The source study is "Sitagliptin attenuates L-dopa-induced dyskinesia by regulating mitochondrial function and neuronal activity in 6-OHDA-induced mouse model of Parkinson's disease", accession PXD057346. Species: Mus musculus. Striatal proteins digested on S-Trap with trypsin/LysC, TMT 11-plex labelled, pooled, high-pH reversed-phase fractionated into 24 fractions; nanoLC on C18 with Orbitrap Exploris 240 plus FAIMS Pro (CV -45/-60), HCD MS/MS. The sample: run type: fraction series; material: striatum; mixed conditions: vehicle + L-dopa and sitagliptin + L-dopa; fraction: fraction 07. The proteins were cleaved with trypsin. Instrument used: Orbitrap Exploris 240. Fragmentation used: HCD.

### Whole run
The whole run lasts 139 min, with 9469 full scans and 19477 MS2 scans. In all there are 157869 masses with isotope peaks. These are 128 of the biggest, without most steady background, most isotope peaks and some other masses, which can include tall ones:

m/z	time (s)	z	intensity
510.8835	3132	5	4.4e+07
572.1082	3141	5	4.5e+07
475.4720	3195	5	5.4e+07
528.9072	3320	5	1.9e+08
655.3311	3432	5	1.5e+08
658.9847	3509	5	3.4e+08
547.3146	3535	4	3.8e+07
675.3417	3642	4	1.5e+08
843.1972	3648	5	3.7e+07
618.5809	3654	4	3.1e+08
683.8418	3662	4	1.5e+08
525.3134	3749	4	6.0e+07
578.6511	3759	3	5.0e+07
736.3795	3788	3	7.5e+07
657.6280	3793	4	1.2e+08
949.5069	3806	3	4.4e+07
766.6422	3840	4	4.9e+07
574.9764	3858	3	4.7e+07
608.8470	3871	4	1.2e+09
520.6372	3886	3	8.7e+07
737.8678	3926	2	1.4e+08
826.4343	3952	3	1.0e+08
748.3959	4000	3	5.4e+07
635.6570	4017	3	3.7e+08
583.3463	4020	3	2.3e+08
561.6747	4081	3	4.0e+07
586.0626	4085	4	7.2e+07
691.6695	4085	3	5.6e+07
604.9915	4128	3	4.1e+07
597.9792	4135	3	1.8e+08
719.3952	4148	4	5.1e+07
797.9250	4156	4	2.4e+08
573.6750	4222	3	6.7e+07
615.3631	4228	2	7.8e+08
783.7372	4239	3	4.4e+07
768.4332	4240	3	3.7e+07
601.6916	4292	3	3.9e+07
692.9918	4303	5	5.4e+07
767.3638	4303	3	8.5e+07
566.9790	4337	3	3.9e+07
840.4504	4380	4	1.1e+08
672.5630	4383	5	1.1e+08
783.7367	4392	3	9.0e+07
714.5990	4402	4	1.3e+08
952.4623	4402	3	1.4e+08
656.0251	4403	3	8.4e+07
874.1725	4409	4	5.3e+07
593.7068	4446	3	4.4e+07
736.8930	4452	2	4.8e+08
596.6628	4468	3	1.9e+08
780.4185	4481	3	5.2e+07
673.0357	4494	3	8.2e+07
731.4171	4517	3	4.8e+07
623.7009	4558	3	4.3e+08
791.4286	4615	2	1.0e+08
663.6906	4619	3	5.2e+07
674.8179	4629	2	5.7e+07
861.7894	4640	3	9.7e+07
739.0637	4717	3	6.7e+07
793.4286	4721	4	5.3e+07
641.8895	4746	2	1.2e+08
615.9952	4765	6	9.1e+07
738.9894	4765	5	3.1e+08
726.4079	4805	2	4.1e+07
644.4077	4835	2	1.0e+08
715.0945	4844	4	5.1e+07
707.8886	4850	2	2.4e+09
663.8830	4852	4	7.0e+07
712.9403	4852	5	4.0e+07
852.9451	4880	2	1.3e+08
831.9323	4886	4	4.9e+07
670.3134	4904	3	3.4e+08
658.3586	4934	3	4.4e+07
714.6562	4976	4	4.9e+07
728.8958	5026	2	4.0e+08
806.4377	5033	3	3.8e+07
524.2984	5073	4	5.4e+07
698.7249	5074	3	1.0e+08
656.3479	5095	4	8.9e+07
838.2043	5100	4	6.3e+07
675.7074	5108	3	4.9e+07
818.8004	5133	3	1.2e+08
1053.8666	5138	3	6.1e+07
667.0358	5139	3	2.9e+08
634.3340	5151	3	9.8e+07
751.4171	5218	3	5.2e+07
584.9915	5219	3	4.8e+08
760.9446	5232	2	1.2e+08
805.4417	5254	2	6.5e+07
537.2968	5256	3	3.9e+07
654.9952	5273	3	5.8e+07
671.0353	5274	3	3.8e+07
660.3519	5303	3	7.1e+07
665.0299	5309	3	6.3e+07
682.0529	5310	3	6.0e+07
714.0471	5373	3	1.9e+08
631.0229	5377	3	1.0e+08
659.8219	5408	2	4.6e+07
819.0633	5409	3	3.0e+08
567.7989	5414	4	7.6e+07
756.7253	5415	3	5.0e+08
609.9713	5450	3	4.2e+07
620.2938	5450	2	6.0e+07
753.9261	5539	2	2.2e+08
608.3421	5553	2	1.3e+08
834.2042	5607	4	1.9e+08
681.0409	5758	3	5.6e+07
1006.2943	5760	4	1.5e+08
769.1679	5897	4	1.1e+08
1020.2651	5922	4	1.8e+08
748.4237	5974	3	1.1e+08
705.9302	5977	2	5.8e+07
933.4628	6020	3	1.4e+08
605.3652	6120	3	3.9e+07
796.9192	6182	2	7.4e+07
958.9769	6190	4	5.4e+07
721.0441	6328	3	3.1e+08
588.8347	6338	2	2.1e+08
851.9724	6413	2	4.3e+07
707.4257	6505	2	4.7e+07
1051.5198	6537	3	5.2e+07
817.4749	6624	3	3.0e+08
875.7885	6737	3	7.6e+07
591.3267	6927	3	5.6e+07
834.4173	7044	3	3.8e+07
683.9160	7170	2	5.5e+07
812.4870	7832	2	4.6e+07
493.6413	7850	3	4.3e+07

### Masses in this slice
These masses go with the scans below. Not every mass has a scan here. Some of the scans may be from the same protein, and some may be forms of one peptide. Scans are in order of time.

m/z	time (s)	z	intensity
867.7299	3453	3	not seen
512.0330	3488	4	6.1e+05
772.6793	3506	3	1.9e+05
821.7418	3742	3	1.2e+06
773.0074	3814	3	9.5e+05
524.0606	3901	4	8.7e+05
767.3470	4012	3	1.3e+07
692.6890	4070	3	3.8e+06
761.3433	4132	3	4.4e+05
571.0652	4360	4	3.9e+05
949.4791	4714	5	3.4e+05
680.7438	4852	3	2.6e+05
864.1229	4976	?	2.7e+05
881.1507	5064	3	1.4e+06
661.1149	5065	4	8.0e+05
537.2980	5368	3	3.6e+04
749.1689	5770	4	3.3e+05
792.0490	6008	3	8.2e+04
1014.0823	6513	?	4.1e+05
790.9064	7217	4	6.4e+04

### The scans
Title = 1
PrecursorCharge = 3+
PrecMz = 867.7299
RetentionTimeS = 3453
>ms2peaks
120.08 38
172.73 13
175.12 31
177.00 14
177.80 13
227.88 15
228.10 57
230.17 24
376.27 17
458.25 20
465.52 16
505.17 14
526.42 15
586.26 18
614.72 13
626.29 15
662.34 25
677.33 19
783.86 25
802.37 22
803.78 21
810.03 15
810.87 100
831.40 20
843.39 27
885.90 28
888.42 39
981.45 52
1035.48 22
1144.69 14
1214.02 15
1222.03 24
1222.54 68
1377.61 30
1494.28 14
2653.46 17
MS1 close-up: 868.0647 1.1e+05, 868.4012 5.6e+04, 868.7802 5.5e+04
Peaks accounted for:
mz,ion
175.12,y1
677.33,y6
831.40,y8
888.42,y9
1035.48,y10
1377.61,y15
810.87,y17++
458.25,b3
662.34,b5
981.45,b8
783.86,b15++
885.90,b17++
120.08,imm. F
230.17,intact tag
Call: [TMT6plex]-GGNFGFGDSRGGGGNFGPGPGSNFR (prob. 90%)

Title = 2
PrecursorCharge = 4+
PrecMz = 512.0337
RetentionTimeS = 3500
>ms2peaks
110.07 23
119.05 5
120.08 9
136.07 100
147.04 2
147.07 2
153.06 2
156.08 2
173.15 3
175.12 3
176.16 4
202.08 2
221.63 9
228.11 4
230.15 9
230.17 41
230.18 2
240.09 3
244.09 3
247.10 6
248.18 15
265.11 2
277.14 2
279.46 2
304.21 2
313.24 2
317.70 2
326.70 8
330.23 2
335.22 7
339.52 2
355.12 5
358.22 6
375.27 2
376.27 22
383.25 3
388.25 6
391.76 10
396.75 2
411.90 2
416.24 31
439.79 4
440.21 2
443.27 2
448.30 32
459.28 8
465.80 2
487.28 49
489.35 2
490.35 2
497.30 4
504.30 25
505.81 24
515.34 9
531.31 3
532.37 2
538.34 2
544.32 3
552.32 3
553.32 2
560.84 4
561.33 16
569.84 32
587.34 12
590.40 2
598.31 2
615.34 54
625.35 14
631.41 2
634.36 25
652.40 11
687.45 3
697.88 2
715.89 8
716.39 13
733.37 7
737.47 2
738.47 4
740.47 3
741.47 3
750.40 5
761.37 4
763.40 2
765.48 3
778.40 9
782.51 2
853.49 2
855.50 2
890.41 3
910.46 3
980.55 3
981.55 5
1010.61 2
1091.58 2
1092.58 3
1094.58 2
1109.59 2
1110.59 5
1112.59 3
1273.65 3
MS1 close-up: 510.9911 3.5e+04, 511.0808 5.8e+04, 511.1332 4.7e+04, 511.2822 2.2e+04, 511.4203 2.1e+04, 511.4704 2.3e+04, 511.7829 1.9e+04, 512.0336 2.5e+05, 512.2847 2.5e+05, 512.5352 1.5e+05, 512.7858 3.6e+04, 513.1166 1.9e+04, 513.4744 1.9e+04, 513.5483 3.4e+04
Peaks accounted for:
mz,ion
376.27,y1
532.37,y2
335.22,y3++
782.51,y4
391.76,y4++
448.30,y5++
1010.61,y6
505.81,y6++
569.84,y7++
634.36,y8++
715.89,y9++
416.24,b1
487.28,b2
615.34,b3
778.40,b4
515.34,y2-NH3
652.40,y3-NH3
326.70,y3-NH3++
765.48,y4-NH3
383.25,y4-NH3++
439.79,y5-NH3++
497.30,y6-NH3++
560.84,y7-H2O++
561.33,y7-NH3++
625.35,y8-H2O++
598.31,b3-NH3
761.37,b4-NH3
890.41,b5-NH3
388.25,a1
459.28,a2
587.34,a3
750.40,a4
244.09,int QD
110.07,imm. H
136.07,imm. Y
230.17,intact tag
716.39,y9++ iso1
Call: [TMT6plex]-WAQYEQDLLHRK[TMT6plex] (prob. 99%)

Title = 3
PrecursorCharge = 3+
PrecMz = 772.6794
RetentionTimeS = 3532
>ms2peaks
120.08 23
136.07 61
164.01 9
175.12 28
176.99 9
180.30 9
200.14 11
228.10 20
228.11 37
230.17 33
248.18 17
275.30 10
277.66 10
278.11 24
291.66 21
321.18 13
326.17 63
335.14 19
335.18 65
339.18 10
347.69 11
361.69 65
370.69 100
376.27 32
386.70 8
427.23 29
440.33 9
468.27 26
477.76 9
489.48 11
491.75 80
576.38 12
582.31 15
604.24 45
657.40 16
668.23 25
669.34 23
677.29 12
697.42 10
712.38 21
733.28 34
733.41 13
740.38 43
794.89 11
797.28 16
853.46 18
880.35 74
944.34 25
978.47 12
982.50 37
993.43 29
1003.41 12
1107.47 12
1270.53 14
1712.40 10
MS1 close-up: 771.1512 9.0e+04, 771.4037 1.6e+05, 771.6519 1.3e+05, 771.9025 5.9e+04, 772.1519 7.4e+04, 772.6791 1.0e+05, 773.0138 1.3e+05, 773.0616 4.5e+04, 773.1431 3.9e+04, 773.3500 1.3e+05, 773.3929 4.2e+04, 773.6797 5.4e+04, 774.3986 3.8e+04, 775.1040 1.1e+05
Peaks accounted for:
mz,ion
175.12,y1
335.14,y2
668.23,y5
797.28,y6
944.34,y7
468.27,b2
582.31,b3
291.66,b3++
669.34,b4
335.18,b4++
740.38,b5
370.69,b5++
853.46,b6
427.23,b6++
982.50,b7
491.75,b7++
604.24,y5-CH4SO
733.28,y6-CH4SO
880.35,y7-CH4SO
993.43,y8-CH4SO
1107.47,y9-CH4SO
1270.53,y10-CH4SO
326.17,b4-H2O++
361.69,b5-H2O++
712.38,a5
278.11,int YN
120.08,imm. F
136.07,imm. Y
230.17,intact tag
Call: [TMT6plex]-THNSALEYNIFEGM[Oxidation]EC[Carbamidomethyl]R (prob. 99%)

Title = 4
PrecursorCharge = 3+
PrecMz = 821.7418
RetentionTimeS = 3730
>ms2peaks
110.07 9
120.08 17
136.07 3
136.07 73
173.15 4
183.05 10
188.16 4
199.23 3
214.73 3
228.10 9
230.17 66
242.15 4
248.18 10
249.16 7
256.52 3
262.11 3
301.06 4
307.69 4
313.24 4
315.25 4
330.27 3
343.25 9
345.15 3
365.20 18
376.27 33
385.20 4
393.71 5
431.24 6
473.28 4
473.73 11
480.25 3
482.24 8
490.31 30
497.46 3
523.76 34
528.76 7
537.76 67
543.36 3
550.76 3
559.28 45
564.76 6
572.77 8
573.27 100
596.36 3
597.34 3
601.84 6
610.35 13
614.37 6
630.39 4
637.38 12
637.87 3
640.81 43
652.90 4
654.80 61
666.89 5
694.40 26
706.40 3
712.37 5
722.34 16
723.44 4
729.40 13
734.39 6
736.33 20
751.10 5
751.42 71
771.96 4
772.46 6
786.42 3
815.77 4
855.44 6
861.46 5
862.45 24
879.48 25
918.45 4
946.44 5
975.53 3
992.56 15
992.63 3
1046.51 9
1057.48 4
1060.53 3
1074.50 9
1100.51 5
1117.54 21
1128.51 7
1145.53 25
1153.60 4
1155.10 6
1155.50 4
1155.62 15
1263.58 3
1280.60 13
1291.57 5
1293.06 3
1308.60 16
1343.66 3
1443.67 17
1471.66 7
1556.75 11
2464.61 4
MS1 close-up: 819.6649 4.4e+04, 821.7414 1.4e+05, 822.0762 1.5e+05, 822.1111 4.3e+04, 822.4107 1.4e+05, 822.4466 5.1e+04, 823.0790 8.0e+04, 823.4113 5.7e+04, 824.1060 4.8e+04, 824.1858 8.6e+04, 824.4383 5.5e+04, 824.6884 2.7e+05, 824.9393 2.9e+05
Peaks accounted for:
mz,ion
376.27,y1
490.31,y2
637.38,y3
694.40,y4
751.42,y5
879.48,y6
992.56,y7
1155.62,y8
343.25,b1
614.37,b3
307.69,b3++
729.40,b4
365.20,b4++
786.42,b5
393.71,b5++
946.44,b6
473.73,b6++
1074.50,b7
537.76,b7++
1145.53,b8
573.27,b8++
1308.60,b9
654.80,b9++
1471.66,b10
736.33,b10++
473.28,y2-NH3
734.39,y5-NH3
862.45,y6-NH3
975.53,y7-NH3
596.36,b3-H2O
597.34,b3-NH3
712.37,b4-NH3
385.20,b5-NH3++
1057.48,b7-NH3
1128.51,b8-NH3
564.76,b8-NH3++
1291.57,b9-NH3
315.25,a1
918.45,a6
1046.51,a7
1117.54,a8
1280.60,a9
1443.67,a10
242.15,int LQ
262.11,int FN
120.08,imm. F
136.07,imm. Y
230.17,intact tag
Call: [TMT6plex]-LRDDGC[Carbamidomethyl]QAYYLQGGFNK[TMT6plex] (prob. 99%)

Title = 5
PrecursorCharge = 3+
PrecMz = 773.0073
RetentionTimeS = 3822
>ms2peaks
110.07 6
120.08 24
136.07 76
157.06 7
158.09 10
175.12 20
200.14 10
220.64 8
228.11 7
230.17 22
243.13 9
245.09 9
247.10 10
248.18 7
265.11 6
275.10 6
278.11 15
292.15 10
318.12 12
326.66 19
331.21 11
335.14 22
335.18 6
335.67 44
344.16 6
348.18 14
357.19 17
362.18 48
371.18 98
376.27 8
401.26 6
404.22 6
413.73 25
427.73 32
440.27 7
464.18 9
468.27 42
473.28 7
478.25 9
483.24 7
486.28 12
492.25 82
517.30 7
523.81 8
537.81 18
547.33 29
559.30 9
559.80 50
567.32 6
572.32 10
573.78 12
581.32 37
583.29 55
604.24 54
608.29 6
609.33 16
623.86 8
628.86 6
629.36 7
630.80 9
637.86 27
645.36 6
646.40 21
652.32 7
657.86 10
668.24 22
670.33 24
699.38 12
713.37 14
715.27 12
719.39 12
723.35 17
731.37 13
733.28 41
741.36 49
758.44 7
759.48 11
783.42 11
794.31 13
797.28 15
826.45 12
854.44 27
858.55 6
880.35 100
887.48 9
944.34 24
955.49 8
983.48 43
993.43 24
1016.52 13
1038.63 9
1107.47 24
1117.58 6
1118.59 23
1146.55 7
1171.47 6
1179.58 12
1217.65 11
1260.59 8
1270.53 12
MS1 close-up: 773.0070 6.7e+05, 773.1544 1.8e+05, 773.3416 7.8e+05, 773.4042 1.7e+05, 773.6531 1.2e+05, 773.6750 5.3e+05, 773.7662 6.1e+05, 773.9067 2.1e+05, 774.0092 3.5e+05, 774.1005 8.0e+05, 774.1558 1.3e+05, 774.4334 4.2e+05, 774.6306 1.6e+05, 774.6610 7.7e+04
Against scan 3, this peptide measures about 0.98 Da heavier. Shared peaks include scan 3's b2, y1, y2, y5, y6 and y7. Moved by the same mass, divided by the ion's charge: scan 3's b3 to 583.29, b3++ to 292.15, b4 to 670.33, b4++ to 335.67, b5 to 741.36.
Peaks accounted for:
mz,ion
175.12,y1
335.14,y2
464.18,y3
668.24,y5
797.28,y6
944.34,y7
1171.47,y9
331.21,b1
468.27,b2
583.29,b3
292.15,b3++
670.33,b4
335.67,b4++
741.36,b5
371.18,b5++
854.44,b6
427.73,b6++
983.48,b7
492.25,b7++
1146.55,b8
573.78,b8++
1260.59,b9
630.80,b9++
158.09,y1-NH3
318.12,y2-NH3
604.24,y5-CH4SO
733.28,y6-CH4SO
880.35,y7-CH4SO
993.43,y8-CH4SO
1107.47,y9-CH4SO
1270.53,y10-CH4SO
652.32,b4-H2O
326.66,b4-H2O++
723.35,b5-H2O
362.18,b5-H2O++
483.24,b7-H2O++
440.27,a2
713.37,a5
826.45,a6
955.49,a7
243.13,int LE
278.11,int YN
110.07,imm. H
120.08,imm. F
136.07,imm. Y
230.17,intact tag
Call: [TMT6plex]-THN[Deamidated]SALEYNIFEGM[Oxidation]EC[Carbamidomethyl]R (prob. 99%)

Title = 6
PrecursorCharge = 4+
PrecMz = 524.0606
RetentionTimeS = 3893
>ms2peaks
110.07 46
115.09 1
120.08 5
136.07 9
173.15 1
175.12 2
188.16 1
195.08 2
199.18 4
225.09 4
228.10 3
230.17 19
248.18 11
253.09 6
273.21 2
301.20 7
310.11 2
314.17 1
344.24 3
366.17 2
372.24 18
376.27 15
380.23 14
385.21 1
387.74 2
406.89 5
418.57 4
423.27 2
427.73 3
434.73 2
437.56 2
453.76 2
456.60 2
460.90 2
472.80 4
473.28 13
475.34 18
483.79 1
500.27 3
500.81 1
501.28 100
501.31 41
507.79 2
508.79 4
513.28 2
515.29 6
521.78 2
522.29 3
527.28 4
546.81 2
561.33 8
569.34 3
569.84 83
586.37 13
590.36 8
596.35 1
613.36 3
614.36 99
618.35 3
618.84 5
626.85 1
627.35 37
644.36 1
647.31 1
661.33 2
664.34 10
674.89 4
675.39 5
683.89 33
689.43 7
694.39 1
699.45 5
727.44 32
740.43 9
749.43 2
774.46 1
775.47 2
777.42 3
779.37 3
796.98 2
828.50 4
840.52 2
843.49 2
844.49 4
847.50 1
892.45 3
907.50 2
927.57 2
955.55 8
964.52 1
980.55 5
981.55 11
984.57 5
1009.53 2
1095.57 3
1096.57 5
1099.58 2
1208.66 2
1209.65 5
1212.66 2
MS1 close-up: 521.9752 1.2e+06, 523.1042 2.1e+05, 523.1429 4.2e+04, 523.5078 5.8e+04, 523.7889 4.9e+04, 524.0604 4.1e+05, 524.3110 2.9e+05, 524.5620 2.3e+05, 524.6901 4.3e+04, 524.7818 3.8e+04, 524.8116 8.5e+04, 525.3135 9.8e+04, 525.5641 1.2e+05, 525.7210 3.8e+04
Peaks accounted for:
mz,ion
376.27,y1
475.34,y2
590.36,y3
689.43,y4
423.27,y5++
472.80,y6++
501.31,y7++
569.84,y8++
380.23,y8+++
627.35,y9++
418.57,y9+++
683.89,y10++
740.43,y11++
796.98,y12++
301.20,b1
372.24,b2
501.28,b3
614.36,b4
727.44,b5
840.52,b6
955.55,b7
546.81,b8++
828.50,y5-NH3
927.57,y6-NH3
561.33,y8-NH3++
618.35,y9-H2O++
618.84,y9-NH3++
674.89,y10-H2O++
675.39,y10-NH3++
596.35,b4-H2O
694.39,b11-NH3++
273.21,a1
344.24,a2
473.28,a3
586.37,a4
699.45,a5
195.08,int HG
225.09,int DH-CO
253.09,int DH
310.11,int DHG
314.17,int AEL
366.17,int LDH
110.07,imm. H
230.17,intact tag
Call: [TMT6plex]-AAELLLDHGVRVDVK[TMT6plex] (prob. 99%)

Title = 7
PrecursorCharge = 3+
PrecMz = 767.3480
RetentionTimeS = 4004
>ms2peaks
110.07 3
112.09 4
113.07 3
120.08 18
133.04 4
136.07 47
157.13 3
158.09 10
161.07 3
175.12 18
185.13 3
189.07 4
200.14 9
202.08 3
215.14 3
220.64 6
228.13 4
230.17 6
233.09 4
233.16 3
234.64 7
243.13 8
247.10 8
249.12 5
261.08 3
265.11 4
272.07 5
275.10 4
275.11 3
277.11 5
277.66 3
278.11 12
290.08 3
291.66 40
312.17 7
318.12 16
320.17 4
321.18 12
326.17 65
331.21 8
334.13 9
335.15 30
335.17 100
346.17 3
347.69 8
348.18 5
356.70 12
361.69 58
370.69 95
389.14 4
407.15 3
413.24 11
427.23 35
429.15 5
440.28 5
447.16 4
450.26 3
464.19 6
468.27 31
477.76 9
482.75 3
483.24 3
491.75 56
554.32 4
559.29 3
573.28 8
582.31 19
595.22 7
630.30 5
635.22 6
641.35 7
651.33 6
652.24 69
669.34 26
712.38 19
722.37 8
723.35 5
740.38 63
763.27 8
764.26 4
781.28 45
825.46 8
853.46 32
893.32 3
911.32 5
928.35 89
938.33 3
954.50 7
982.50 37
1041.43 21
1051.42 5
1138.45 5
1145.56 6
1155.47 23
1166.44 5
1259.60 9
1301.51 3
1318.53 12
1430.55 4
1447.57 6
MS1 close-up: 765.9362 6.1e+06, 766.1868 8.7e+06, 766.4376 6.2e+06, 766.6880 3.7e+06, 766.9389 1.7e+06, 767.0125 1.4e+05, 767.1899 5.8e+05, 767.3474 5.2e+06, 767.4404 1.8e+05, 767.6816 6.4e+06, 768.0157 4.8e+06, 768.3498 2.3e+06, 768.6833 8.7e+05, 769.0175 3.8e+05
Relative to scan 3, this peptide measures about 15.99 Da lighter. The peaks in common include scan 3's b5, b5++, b6, b6++, b7, b7++, y1 and y2. Shifted by that mass: that scan's y5 to 652.24, y6 to 781.28, y7 to 928.35.
Peaks accounted for:
mz,ion
175.12,y1
335.15,y2
464.19,y3
595.22,y4
652.24,y5
781.28,y6
928.35,y7
1041.43,y8
1155.47,y9
1318.53,y10
1447.57,y11
331.21,b1
468.27,b2
234.64,b2++
582.31,b3
291.66,b3++
669.34,b4
335.17,b4++
740.38,b5
370.69,b5++
853.46,b6
427.23,b6++
982.50,b7
491.75,b7++
1145.56,b8
573.28,b8++
1259.60,b9
630.30,b9++
158.09,y1-NH3
318.12,y2-NH3
447.16,y3-NH3
635.22,y5-NH3
763.27,y6-H2O
764.26,y6-NH3
911.32,y7-NH3
1138.45,y9-NH3
1301.51,y10-NH3
1430.55,y11-NH3
450.26,b2-H2O
651.33,b4-H2O
326.17,b4-H2O++
722.37,b5-H2O
723.35,b5-NH3
361.69,b5-H2O++
482.75,b7-H2O++
483.24,b7-NH3++
440.28,a2
554.32,a3
641.35,a4
712.38,a5
825.46,a6
954.50,a7
157.13,int AL-CO
161.07,int GM-CO
185.13,int AL
189.07,int GM
200.14,int NI-CO
202.08,int NS
215.14,int LE-CO
228.13,int NI
243.13,int LE
249.12,int FE-CO
261.08,int ME
272.07,int EC[Carbamidomethyl]-H2O
277.11,int FE
278.11,int YN
290.08,int EC[Carbamidomethyl]
334.13,int FEG
389.14,int EYN-H2O
407.15,int EYN
110.07,imm. H
112.09,imm. R-NH3
120.08,imm. F
133.04,imm. C(cam)
136.07,imm. Y
230.17,intact tag
Call: [TMT6plex]-THNSALEYNIFEGMEC[Carbamidomethyl]R (prob. 99%)

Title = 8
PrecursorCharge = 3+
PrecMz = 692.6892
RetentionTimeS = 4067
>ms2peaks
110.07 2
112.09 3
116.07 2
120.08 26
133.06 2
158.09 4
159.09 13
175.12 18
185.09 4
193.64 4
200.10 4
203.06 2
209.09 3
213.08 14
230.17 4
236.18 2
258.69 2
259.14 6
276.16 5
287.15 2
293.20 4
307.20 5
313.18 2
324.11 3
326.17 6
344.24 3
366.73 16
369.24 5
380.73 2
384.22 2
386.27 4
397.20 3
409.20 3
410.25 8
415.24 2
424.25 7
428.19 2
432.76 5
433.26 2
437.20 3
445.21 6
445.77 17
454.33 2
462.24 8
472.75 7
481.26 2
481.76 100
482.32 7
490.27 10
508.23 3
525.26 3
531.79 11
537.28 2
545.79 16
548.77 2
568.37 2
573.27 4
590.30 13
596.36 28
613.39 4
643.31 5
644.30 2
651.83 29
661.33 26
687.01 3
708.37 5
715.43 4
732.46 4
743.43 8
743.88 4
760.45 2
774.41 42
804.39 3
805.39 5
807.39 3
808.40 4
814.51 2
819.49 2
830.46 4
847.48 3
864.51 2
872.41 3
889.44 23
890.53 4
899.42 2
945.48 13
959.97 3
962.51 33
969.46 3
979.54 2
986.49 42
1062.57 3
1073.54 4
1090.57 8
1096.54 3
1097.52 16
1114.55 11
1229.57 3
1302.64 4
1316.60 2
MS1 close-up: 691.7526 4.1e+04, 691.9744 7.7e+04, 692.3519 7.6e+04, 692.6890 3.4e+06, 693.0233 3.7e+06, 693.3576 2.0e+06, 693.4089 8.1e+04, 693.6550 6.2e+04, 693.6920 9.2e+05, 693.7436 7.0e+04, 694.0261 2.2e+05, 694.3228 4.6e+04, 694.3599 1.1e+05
Peaks accounted for:
mz,ion
175.12,y1
276.16,y2
462.24,y3
590.30,y4
661.33,y5
774.41,y6
889.44,y7
986.49,y8
1114.55,y9
1229.57,y10
1316.60,y11
386.27,b1
193.64,b1++
613.39,b3
307.20,b3++
760.45,b4
380.73,b4++
847.48,b5
424.25,b5++
962.51,b6
481.76,b6++
1090.57,b7
545.79,b7++
1302.64,b9
651.83,b9++
708.37,b10++
743.88,b11++
158.09,y1-NH3
259.14,y2-NH3
445.21,y3-NH3
573.27,y4-NH3
644.30,y5-NH3
872.41,y7-NH3
969.46,y8-NH3
1096.54,y9-H2O
1097.52,y9-NH3
548.77,y9-H2O++
482.32,b2-NH3
596.36,b3-NH3
743.43,b4-NH3
830.46,b5-NH3
415.24,b5-H2O++
945.48,b6-NH3
472.75,b6-H2O++
1073.54,b7-NH3
537.28,b7-NH3++
643.31,b9-NH3++
732.46,a4
819.49,a5
1062.57,a7
687.01,precursor-NH3+++
185.09,int PD-CO
200.10,int AQ
203.06,int SD
213.08,int PD
313.18,int LAQ
326.17,int PDL
397.20,int PDLA
525.26,int PDLAQ
112.09,imm. R-NH3
120.08,imm. F
159.09,imm. W
230.17,intact tag
Call: [TMT6plex]-RLNFSDQPDLAQWTR (prob. 99%)

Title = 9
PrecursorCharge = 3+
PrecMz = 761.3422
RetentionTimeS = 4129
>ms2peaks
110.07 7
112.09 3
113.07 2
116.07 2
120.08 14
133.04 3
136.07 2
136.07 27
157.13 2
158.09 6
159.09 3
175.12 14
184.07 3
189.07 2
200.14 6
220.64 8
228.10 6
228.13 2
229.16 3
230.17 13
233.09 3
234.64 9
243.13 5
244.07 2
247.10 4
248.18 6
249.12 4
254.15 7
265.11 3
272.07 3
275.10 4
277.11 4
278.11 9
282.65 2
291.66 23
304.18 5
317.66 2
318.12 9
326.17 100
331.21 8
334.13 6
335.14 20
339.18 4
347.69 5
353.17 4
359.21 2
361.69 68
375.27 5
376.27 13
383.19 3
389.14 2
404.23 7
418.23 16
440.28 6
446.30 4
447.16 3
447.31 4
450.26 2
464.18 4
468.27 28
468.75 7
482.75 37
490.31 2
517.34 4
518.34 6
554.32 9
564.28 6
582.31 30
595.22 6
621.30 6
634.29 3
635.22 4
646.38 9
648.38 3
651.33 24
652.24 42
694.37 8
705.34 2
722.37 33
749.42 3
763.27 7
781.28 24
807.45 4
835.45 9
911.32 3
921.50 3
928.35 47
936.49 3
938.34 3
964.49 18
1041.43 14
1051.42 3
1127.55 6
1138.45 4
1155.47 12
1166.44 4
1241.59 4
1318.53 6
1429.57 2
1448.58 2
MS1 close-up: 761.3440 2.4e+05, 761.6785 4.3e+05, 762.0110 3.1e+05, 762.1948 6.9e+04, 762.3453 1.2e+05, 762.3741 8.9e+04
Against scan 7, this peptide measures about 18.02 Da lighter. Recurring here: that scan's y3, y4, y5, y6, y7, y8, y9 and y10. Moved by the same mass, divided by the ion's charge: scan 7's b4 to 651.33, b4++ to 326.17, b5 to 722.37, b5++ to 361.69, b6 to 835.45.
Peaks accounted for:
mz,ion
175.12,y1
335.14,y2
464.18,y3
595.22,y4
652.24,y5
781.28,y6
928.35,y7
1041.43,y8
1155.47,y9
1318.53,y10
331.21,b1
468.27,b2
234.64,b2++
582.31,b3
291.66,b3++
651.33,b4
326.17,b4++
722.37,b5
361.69,b5++
835.45,b6
418.23,b6++
964.49,b7
482.75,b7++
1127.55,b8
564.28,b8++
1241.59,b9
621.30,b9++
158.09,y1-NH3
318.12,y2-NH3
447.16,y3-NH3
635.22,y5-NH3
763.27,y6-H2O
911.32,y7-NH3
1138.45,y9-NH3
1429.57,y11-H2O
450.26,b2-H2O
282.65,b3-H2O++
317.66,b4-NH3++
705.34,b5-NH3
353.17,b5-NH3++
440.28,a2
554.32,a3
694.37,a5
807.45,a6
936.49,a7
184.07,int NS[Dehydrated]
189.07,int GM
200.14,int NI-CO
228.13,int NI
243.13,int LE
249.12,int FE-CO
254.15,int S[Dehydrated]AL
277.11,int FE
278.11,int YN
334.13,int FEG
383.19,int S[Dehydrated]ALE
110.07,imm. H
112.09,imm. R-NH3
120.08,imm. F
133.04,imm. C(cam)
136.07,imm. Y
230.17,intact tag
Call: [TMT6plex]-THNS[Dehydrated]ALEYNIFEGMEC[Carbamidomethyl]R (prob. 90%)

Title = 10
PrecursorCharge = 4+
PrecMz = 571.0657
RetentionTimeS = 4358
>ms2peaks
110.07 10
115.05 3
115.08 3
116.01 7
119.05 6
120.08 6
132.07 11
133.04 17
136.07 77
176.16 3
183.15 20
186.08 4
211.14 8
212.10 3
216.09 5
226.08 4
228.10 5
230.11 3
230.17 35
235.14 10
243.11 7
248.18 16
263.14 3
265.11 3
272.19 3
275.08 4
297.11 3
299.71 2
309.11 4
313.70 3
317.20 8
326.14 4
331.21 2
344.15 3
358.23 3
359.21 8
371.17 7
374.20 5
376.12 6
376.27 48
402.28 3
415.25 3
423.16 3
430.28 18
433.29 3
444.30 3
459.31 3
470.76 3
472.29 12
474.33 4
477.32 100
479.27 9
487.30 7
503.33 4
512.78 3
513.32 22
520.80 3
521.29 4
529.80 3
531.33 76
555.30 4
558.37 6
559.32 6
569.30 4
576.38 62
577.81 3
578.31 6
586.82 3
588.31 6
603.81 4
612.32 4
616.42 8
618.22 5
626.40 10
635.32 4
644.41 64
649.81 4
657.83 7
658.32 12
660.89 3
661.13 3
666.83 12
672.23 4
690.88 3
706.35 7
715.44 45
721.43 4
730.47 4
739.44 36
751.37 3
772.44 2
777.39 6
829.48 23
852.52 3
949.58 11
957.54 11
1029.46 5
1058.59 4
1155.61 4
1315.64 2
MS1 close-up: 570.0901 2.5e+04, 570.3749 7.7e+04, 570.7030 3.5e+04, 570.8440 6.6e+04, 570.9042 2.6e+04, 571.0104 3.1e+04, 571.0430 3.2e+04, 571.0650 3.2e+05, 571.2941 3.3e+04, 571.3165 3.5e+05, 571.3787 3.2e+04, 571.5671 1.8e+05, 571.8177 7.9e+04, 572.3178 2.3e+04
Peaks accounted for:
mz,ion
376.27,y1
477.32,y2
576.38,y3
739.44,y4
852.52,y5
949.58,y6
555.30,y7++
612.32,y8++
317.20,b1
430.28,b2
531.33,b3
644.41,b4
715.44,b5
829.48,b6
957.54,b7
1058.59,b8
459.31,y2-H2O
558.37,y3-H2O
721.43,y4-H2O
603.81,y8-NH3++
513.32,b3-H2O
626.40,b4-H2O
1155.61,b9-NH3
402.28,a2
503.33,a3
616.42,a4
183.15,int PL-CO
186.08,int AN
211.14,int PL
212.10,int QT-H2O
216.09,int TN
230.11,int QT
235.14,int YV-CO
243.11,int NQ
263.14,int YV
275.08,int NC[Carbamidomethyl]
326.14,int NQT-H2O
344.15,int NQT
371.17,int C[Carbamidomethyl]PL
374.20,int PLY
376.12,int TNC[Carbamidomethyl]
133.04,imm. C(cam)
136.07,imm. Y
230.17,intact tag
Call: [TMT6plex]-SITIANQTNC[Carbamidomethyl]PLYVTK[TMT6plex] (prob. 99%)

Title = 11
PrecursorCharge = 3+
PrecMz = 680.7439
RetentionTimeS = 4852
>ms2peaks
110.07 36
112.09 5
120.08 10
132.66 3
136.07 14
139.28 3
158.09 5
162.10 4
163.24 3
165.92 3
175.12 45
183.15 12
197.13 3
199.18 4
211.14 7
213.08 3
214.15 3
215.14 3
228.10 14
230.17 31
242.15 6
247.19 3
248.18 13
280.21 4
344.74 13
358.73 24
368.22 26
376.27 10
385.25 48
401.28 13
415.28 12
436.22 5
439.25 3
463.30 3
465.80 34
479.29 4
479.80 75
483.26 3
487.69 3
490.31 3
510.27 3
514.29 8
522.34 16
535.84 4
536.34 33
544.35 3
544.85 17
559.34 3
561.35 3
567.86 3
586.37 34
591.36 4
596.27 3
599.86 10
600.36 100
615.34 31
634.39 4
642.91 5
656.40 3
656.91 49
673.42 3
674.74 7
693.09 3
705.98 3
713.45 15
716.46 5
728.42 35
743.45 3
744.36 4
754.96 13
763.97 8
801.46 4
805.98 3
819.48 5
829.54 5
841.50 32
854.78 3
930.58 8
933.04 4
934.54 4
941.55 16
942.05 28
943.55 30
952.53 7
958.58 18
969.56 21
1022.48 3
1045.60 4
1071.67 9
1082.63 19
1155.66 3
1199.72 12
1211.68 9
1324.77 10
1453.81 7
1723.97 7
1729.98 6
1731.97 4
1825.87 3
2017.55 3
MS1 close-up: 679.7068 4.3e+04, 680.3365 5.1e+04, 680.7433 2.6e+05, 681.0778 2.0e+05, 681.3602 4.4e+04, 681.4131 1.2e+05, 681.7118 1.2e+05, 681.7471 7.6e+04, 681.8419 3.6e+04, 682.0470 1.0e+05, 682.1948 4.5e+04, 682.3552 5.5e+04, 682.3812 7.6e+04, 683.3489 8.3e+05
Peaks accounted for:
mz,ion
175.12,y1
385.25,y3
514.29,y4
615.34,y5
728.42,y6
841.50,y7
969.56,y8
1082.63,y9
1211.68,y10
1324.77,y11
1453.81,y12
716.46,b2
358.73,b2++
829.54,b3
415.28,b3++
958.58,b4
479.80,b4++
1071.67,b5
536.34,b5++
1199.72,b6
600.36,b6++
656.91,b7++
713.45,b8++
763.97,b9++
158.09,y1-NH3
368.22,y3-NH3
952.53,y8-NH3
941.55,b4-NH3
591.36,b6-H2O++
754.96,b9-H2O++
819.48,b10-H2O++
930.58,a4
674.74,precursor-H2O+++
183.15,int PI-CO
197.13,int LT-H2O
211.14,int PI
214.15,int LQ-CO
215.14,int LT
242.15,int LQ
112.09,imm. R-NH3
230.17,intact tag
Call: [TMT6plex]-K[TMT6plex]ELELQILTEPIR (prob. 99%)

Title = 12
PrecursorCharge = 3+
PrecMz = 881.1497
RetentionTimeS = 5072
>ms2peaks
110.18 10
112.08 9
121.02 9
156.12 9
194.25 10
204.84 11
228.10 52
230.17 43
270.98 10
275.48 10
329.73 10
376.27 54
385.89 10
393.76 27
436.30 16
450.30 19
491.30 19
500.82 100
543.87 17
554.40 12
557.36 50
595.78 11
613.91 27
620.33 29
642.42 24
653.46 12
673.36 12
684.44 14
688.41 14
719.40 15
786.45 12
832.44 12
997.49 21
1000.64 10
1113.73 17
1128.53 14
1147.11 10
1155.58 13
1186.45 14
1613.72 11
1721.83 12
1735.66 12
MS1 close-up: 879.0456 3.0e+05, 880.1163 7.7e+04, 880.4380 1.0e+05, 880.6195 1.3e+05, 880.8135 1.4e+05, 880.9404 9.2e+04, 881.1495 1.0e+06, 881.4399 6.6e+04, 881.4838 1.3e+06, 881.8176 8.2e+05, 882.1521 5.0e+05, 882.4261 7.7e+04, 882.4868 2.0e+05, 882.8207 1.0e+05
Peaks accounted for:
mz,ion
376.27,y1
491.30,y2
620.33,y3
719.40,y4
997.49,y6
1128.53,y7
329.73,b2++
393.76,b3++
450.30,b4++
1000.64,b5
500.82,b5++
1113.73,b6
557.36,b6++
613.91,b7++
642.42,b8++
230.17,intact tag
Call: [TMT6plex]-K[TMT6plex]AQLTLLGTEMDYVEDK[TMT6plex] (prob. 99%)

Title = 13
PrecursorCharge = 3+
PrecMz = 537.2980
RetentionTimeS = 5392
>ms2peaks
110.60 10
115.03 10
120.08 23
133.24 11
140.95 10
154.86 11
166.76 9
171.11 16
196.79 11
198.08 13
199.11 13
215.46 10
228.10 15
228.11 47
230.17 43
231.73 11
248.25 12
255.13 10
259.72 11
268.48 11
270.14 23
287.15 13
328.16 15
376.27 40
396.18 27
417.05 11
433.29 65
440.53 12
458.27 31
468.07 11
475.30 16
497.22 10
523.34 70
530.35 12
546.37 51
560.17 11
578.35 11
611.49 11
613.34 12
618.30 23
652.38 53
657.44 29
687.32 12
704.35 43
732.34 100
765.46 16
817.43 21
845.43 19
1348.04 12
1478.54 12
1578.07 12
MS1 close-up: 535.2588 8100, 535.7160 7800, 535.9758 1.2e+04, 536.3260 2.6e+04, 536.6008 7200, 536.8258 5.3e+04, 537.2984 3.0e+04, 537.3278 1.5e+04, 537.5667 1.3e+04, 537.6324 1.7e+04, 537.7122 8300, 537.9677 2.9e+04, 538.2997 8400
Peaks accounted for:
mz,ion
376.27,y1
523.34,y2
652.38,y3
765.46,y4
458.27,b2
618.30,b3
732.34,b4
845.43,b5
704.35,a4
817.43,a5
120.08,imm. F
230.17,intact tag
Call: [TMT6plex]-IDC[Carbamidomethyl]NLLEFK[TMT6plex] (prob. 99%)

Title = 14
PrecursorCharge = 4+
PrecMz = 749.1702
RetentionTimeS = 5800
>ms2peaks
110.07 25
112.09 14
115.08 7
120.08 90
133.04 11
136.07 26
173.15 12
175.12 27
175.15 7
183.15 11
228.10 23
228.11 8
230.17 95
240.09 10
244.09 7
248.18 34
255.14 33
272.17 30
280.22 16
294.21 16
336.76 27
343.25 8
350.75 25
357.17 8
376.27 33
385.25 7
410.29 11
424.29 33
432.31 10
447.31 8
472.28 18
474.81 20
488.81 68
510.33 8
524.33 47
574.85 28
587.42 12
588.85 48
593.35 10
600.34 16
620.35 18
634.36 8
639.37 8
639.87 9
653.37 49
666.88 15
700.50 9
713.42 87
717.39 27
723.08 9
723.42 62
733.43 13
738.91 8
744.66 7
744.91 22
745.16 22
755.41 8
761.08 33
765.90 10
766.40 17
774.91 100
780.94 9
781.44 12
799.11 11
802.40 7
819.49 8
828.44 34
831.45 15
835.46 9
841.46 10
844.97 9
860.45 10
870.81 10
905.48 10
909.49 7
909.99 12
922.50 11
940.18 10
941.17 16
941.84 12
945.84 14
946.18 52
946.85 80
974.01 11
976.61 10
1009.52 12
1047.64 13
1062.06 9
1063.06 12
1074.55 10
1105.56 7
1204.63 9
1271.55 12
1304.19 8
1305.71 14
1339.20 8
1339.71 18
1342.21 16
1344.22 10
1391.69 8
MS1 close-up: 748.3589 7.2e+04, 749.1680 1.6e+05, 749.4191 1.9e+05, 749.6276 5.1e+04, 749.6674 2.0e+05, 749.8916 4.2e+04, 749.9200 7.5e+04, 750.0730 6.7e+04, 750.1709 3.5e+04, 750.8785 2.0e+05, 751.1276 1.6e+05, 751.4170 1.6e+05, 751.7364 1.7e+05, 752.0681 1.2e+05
Peaks accounted for:
mz,ion
175.12,y1
272.17,y2
385.25,y3
472.28,y4
600.34,y5
713.42,y6
828.44,y7
593.35,y8++
666.88,y9++
723.42,y10++
780.94,y11++
844.97,y12++
909.49,y13++
974.01,y14++
1009.52,y15++
587.42,b1
294.21,b1++
700.50,b2
350.75,b2++
424.29,b3++
976.61,b4
488.81,b4++
1047.64,b5
524.33,b5++
588.85,b6++
1305.71,b7
653.37,b7++
717.39,b8++
774.91,b9++
831.45,b10++
761.08,b13+++
841.46,b15+++
255.14,y2-NH3
765.90,b9-H2O++
766.40,b9-NH3++
744.66,precursor-H2O++++
744.91,precursor-NH3++++
244.09,int QD
357.17,int QDL
620.35,int FK[TMT6plex]D
733.43,int DLFK[TMT6plex]
112.09,imm. R-NH3
120.08,imm. F
230.17,intact tag
745.16,precursor-NH3++++ iso1
781.44,y11++ iso1
909.99,y13++ iso1
Call: [TMT6plex]-K[TMT6plex]LFEAEEQDLFK[TMT6plex]DIQSLPR (prob. 99%)

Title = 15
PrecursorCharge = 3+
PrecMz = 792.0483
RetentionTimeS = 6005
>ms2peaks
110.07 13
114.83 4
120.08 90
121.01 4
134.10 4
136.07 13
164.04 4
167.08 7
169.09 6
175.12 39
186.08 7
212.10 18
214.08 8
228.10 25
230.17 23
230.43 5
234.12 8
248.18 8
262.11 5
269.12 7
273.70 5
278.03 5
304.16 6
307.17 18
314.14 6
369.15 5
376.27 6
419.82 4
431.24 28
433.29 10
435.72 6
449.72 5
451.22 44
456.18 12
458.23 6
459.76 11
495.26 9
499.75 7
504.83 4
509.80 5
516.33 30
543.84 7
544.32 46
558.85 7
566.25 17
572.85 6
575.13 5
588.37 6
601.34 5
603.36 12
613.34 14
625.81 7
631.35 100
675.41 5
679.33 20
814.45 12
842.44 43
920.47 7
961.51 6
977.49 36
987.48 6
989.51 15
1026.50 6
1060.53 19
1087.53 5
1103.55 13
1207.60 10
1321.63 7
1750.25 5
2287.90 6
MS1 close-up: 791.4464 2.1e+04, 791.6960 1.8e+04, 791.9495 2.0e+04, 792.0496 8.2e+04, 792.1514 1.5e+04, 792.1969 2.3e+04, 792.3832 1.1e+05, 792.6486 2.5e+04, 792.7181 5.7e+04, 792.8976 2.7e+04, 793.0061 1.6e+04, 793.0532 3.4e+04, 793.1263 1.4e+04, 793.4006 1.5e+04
Peaks accounted for:
mz,ion
175.12,y1
304.16,y2
451.22,y3
566.25,y4
679.33,y5
920.47,y7
977.49,y8
431.24,b2
544.32,b3
631.35,b4
842.44,b6
989.51,b7
1103.55,b8
1060.53,y9-CH4SO
1207.60,y10-CH4SO
1321.63,y11-CH4SO
613.34,b4-H2O
516.33,a3
603.36,a4
814.45,a6
961.51,a7
186.08,int GQ
212.10,int PN
234.12,int NF-CO
262.11,int NF
120.08,imm. F
230.17,intact tag
Call: [TMT6plex]-SNISPNFNFM[Oxidation]GQLLDFER (prob. 99%)

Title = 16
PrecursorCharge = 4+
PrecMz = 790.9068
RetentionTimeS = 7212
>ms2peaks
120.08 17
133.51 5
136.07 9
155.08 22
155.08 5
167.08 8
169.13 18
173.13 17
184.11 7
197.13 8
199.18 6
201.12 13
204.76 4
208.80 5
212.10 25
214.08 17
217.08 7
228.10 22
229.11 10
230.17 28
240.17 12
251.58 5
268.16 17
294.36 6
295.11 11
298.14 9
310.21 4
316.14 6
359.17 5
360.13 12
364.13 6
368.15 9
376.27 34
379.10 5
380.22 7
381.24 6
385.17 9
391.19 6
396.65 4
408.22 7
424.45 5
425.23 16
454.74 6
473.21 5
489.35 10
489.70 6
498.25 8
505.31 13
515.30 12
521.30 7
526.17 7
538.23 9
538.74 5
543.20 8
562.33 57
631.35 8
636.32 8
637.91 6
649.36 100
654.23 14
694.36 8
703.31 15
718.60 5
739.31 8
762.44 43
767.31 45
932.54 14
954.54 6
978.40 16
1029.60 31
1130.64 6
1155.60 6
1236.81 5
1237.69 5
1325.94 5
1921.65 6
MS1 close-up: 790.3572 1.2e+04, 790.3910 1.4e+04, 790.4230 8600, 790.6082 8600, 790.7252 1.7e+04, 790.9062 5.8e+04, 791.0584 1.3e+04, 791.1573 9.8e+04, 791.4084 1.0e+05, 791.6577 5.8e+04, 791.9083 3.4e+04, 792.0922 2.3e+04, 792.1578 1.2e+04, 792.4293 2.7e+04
Peaks accounted for:
mz,ion
376.27,y1
505.31,y2
562.33,y3
649.36,y4
762.44,y5
932.54,y7
1029.60,y8
515.30,y8++
1130.64,y9
295.11,b2
526.17,b4
654.23,b5
767.31,b6
978.40,b8
631.35,y4-H2O
703.31,b6-CH4SO
739.31,a6
155.08,int PG
169.13,int PV-CO
173.13,int SI-CO
184.11,int PN-CO
197.13,int PV
201.12,int SI
212.10,int PN
217.08,int DT
229.11,int LD
268.16,int PGI
298.14,int LDS-H2O
310.21,int PVL
316.14,int LDS
360.13,int C[Carbamidomethyl]AQ
379.10,int M[Oxidation]C[Carbamidomethyl]A
381.24,int PGIL
408.22,int PNPV
425.23,int PVLD
473.21,int C[Carbamidomethyl]AQL
521.30,int PNPVL
636.32,int PNPVLD
120.08,imm. F
230.17,intact tag
Call: FM[Oxidation]C[Carbamidomethyl]AQLPNPVLDSISIIDTPGILSGEK[TMT6plex] (prob. 90%)

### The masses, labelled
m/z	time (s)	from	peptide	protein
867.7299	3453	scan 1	[TMT6plex]-GGNFGFGDSRGGGGNFGPGPGSNFR	Hnrnpa2b1
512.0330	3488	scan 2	[TMT6plex]-WAQYEQDLLHRK[TMT6plex]	Ppp1r16b
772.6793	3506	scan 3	[TMT6plex]-THNSALEYNIFEGM[Oxidation]EC[Carbamidomethyl]R	Dpysl2
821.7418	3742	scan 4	[TMT6plex]-LRDDGC[Carbamidomethyl]QAYYLQGGFNK[TMT6plex]	Dusp7
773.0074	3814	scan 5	[TMT6plex]-THN[Deamidated]SALEYNIFEGM[Oxidation]EC[Carbamidomethyl]R	Dpysl2
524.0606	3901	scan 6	[TMT6plex]-AAELLLDHGVRVDVK[TMT6plex]	Ppp1r16b
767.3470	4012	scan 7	[TMT6plex]-THNSALEYNIFEGMEC[Carbamidomethyl]R	Dpysl2
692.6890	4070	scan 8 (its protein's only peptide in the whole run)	[TMT6plex]-RLNFSDQPDLAQWTR	Ubr2 (rests on one peptide)
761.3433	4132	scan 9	[TMT6plex]-THNS[Dehydrated]ALEYNIFEGMEC[Carbamidomethyl]R	Dpysl2
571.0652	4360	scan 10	[TMT6plex]-SITIANQTNC[Carbamidomethyl]PLYVTK[TMT6plex]	Dpysl2
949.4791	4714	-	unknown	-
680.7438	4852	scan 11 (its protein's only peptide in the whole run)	[TMT6plex]-K[TMT6plex]ELELQILTEPIR	Arhgef7 (rests on one peptide)
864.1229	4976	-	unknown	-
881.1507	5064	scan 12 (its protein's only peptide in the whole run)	[TMT6plex]-K[TMT6plex]AQLTLLGTEMDYVEDK[TMT6plex]	Isca1 (rests on one peptide)
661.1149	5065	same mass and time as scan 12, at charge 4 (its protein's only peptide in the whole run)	[TMT6plex]-K[TMT6plex]AQLTLLGTEMDYVEDK[TMT6plex]	Isca1 (rests on one peptide)
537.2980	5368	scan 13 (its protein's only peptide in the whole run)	[TMT6plex]-IDC[Carbamidomethyl]NLLEFK[TMT6plex]	Atp6v1c1 (rests on one peptide)
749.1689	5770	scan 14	[TMT6plex]-K[TMT6plex]LFEAEEQDLFK[TMT6plex]DIQSLPR	Ehd1
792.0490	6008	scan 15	[TMT6plex]-SNISPNFNFM[Oxidation]GQLLDFER	Dusp7 (or a close relative)
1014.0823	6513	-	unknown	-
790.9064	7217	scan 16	FM[Oxidation]C[Carbamidomethyl]AQLPNPVLDSISIIDTPGILSGEK[TMT6plex]	Ehd1

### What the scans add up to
- Scans 2 and 6: 2 peptides of Protein phosphatase 1 regulatory inhibitor subunit 16B (Ppp1r16b, Q8VHQ3). These scans cover residues 37-48 and 244-258 of its 568 residues.
- Scans 3, 5, 7, 9 and 10: 2 peptides of Dihydropyrimidinase-related protein 2 (Dpysl2, O08553). These scans cover residues 239-254 and 424-440 of its 572 residues.
- Scans 4 and 15: 2 peptides of Dual specificity protein phosphatase 7 (Dusp7, Q91Z46). These scans cover residues 164-180 and 369-386 of its 422 residues. 1 of the peptides could also come from a close relative.
- Scans 14 and 16: 2 peptides of EH domain-containing protein 1 (Ehd1, Q9WVK4). These scans cover residues 136-162 and 269-287 of its 534 residues.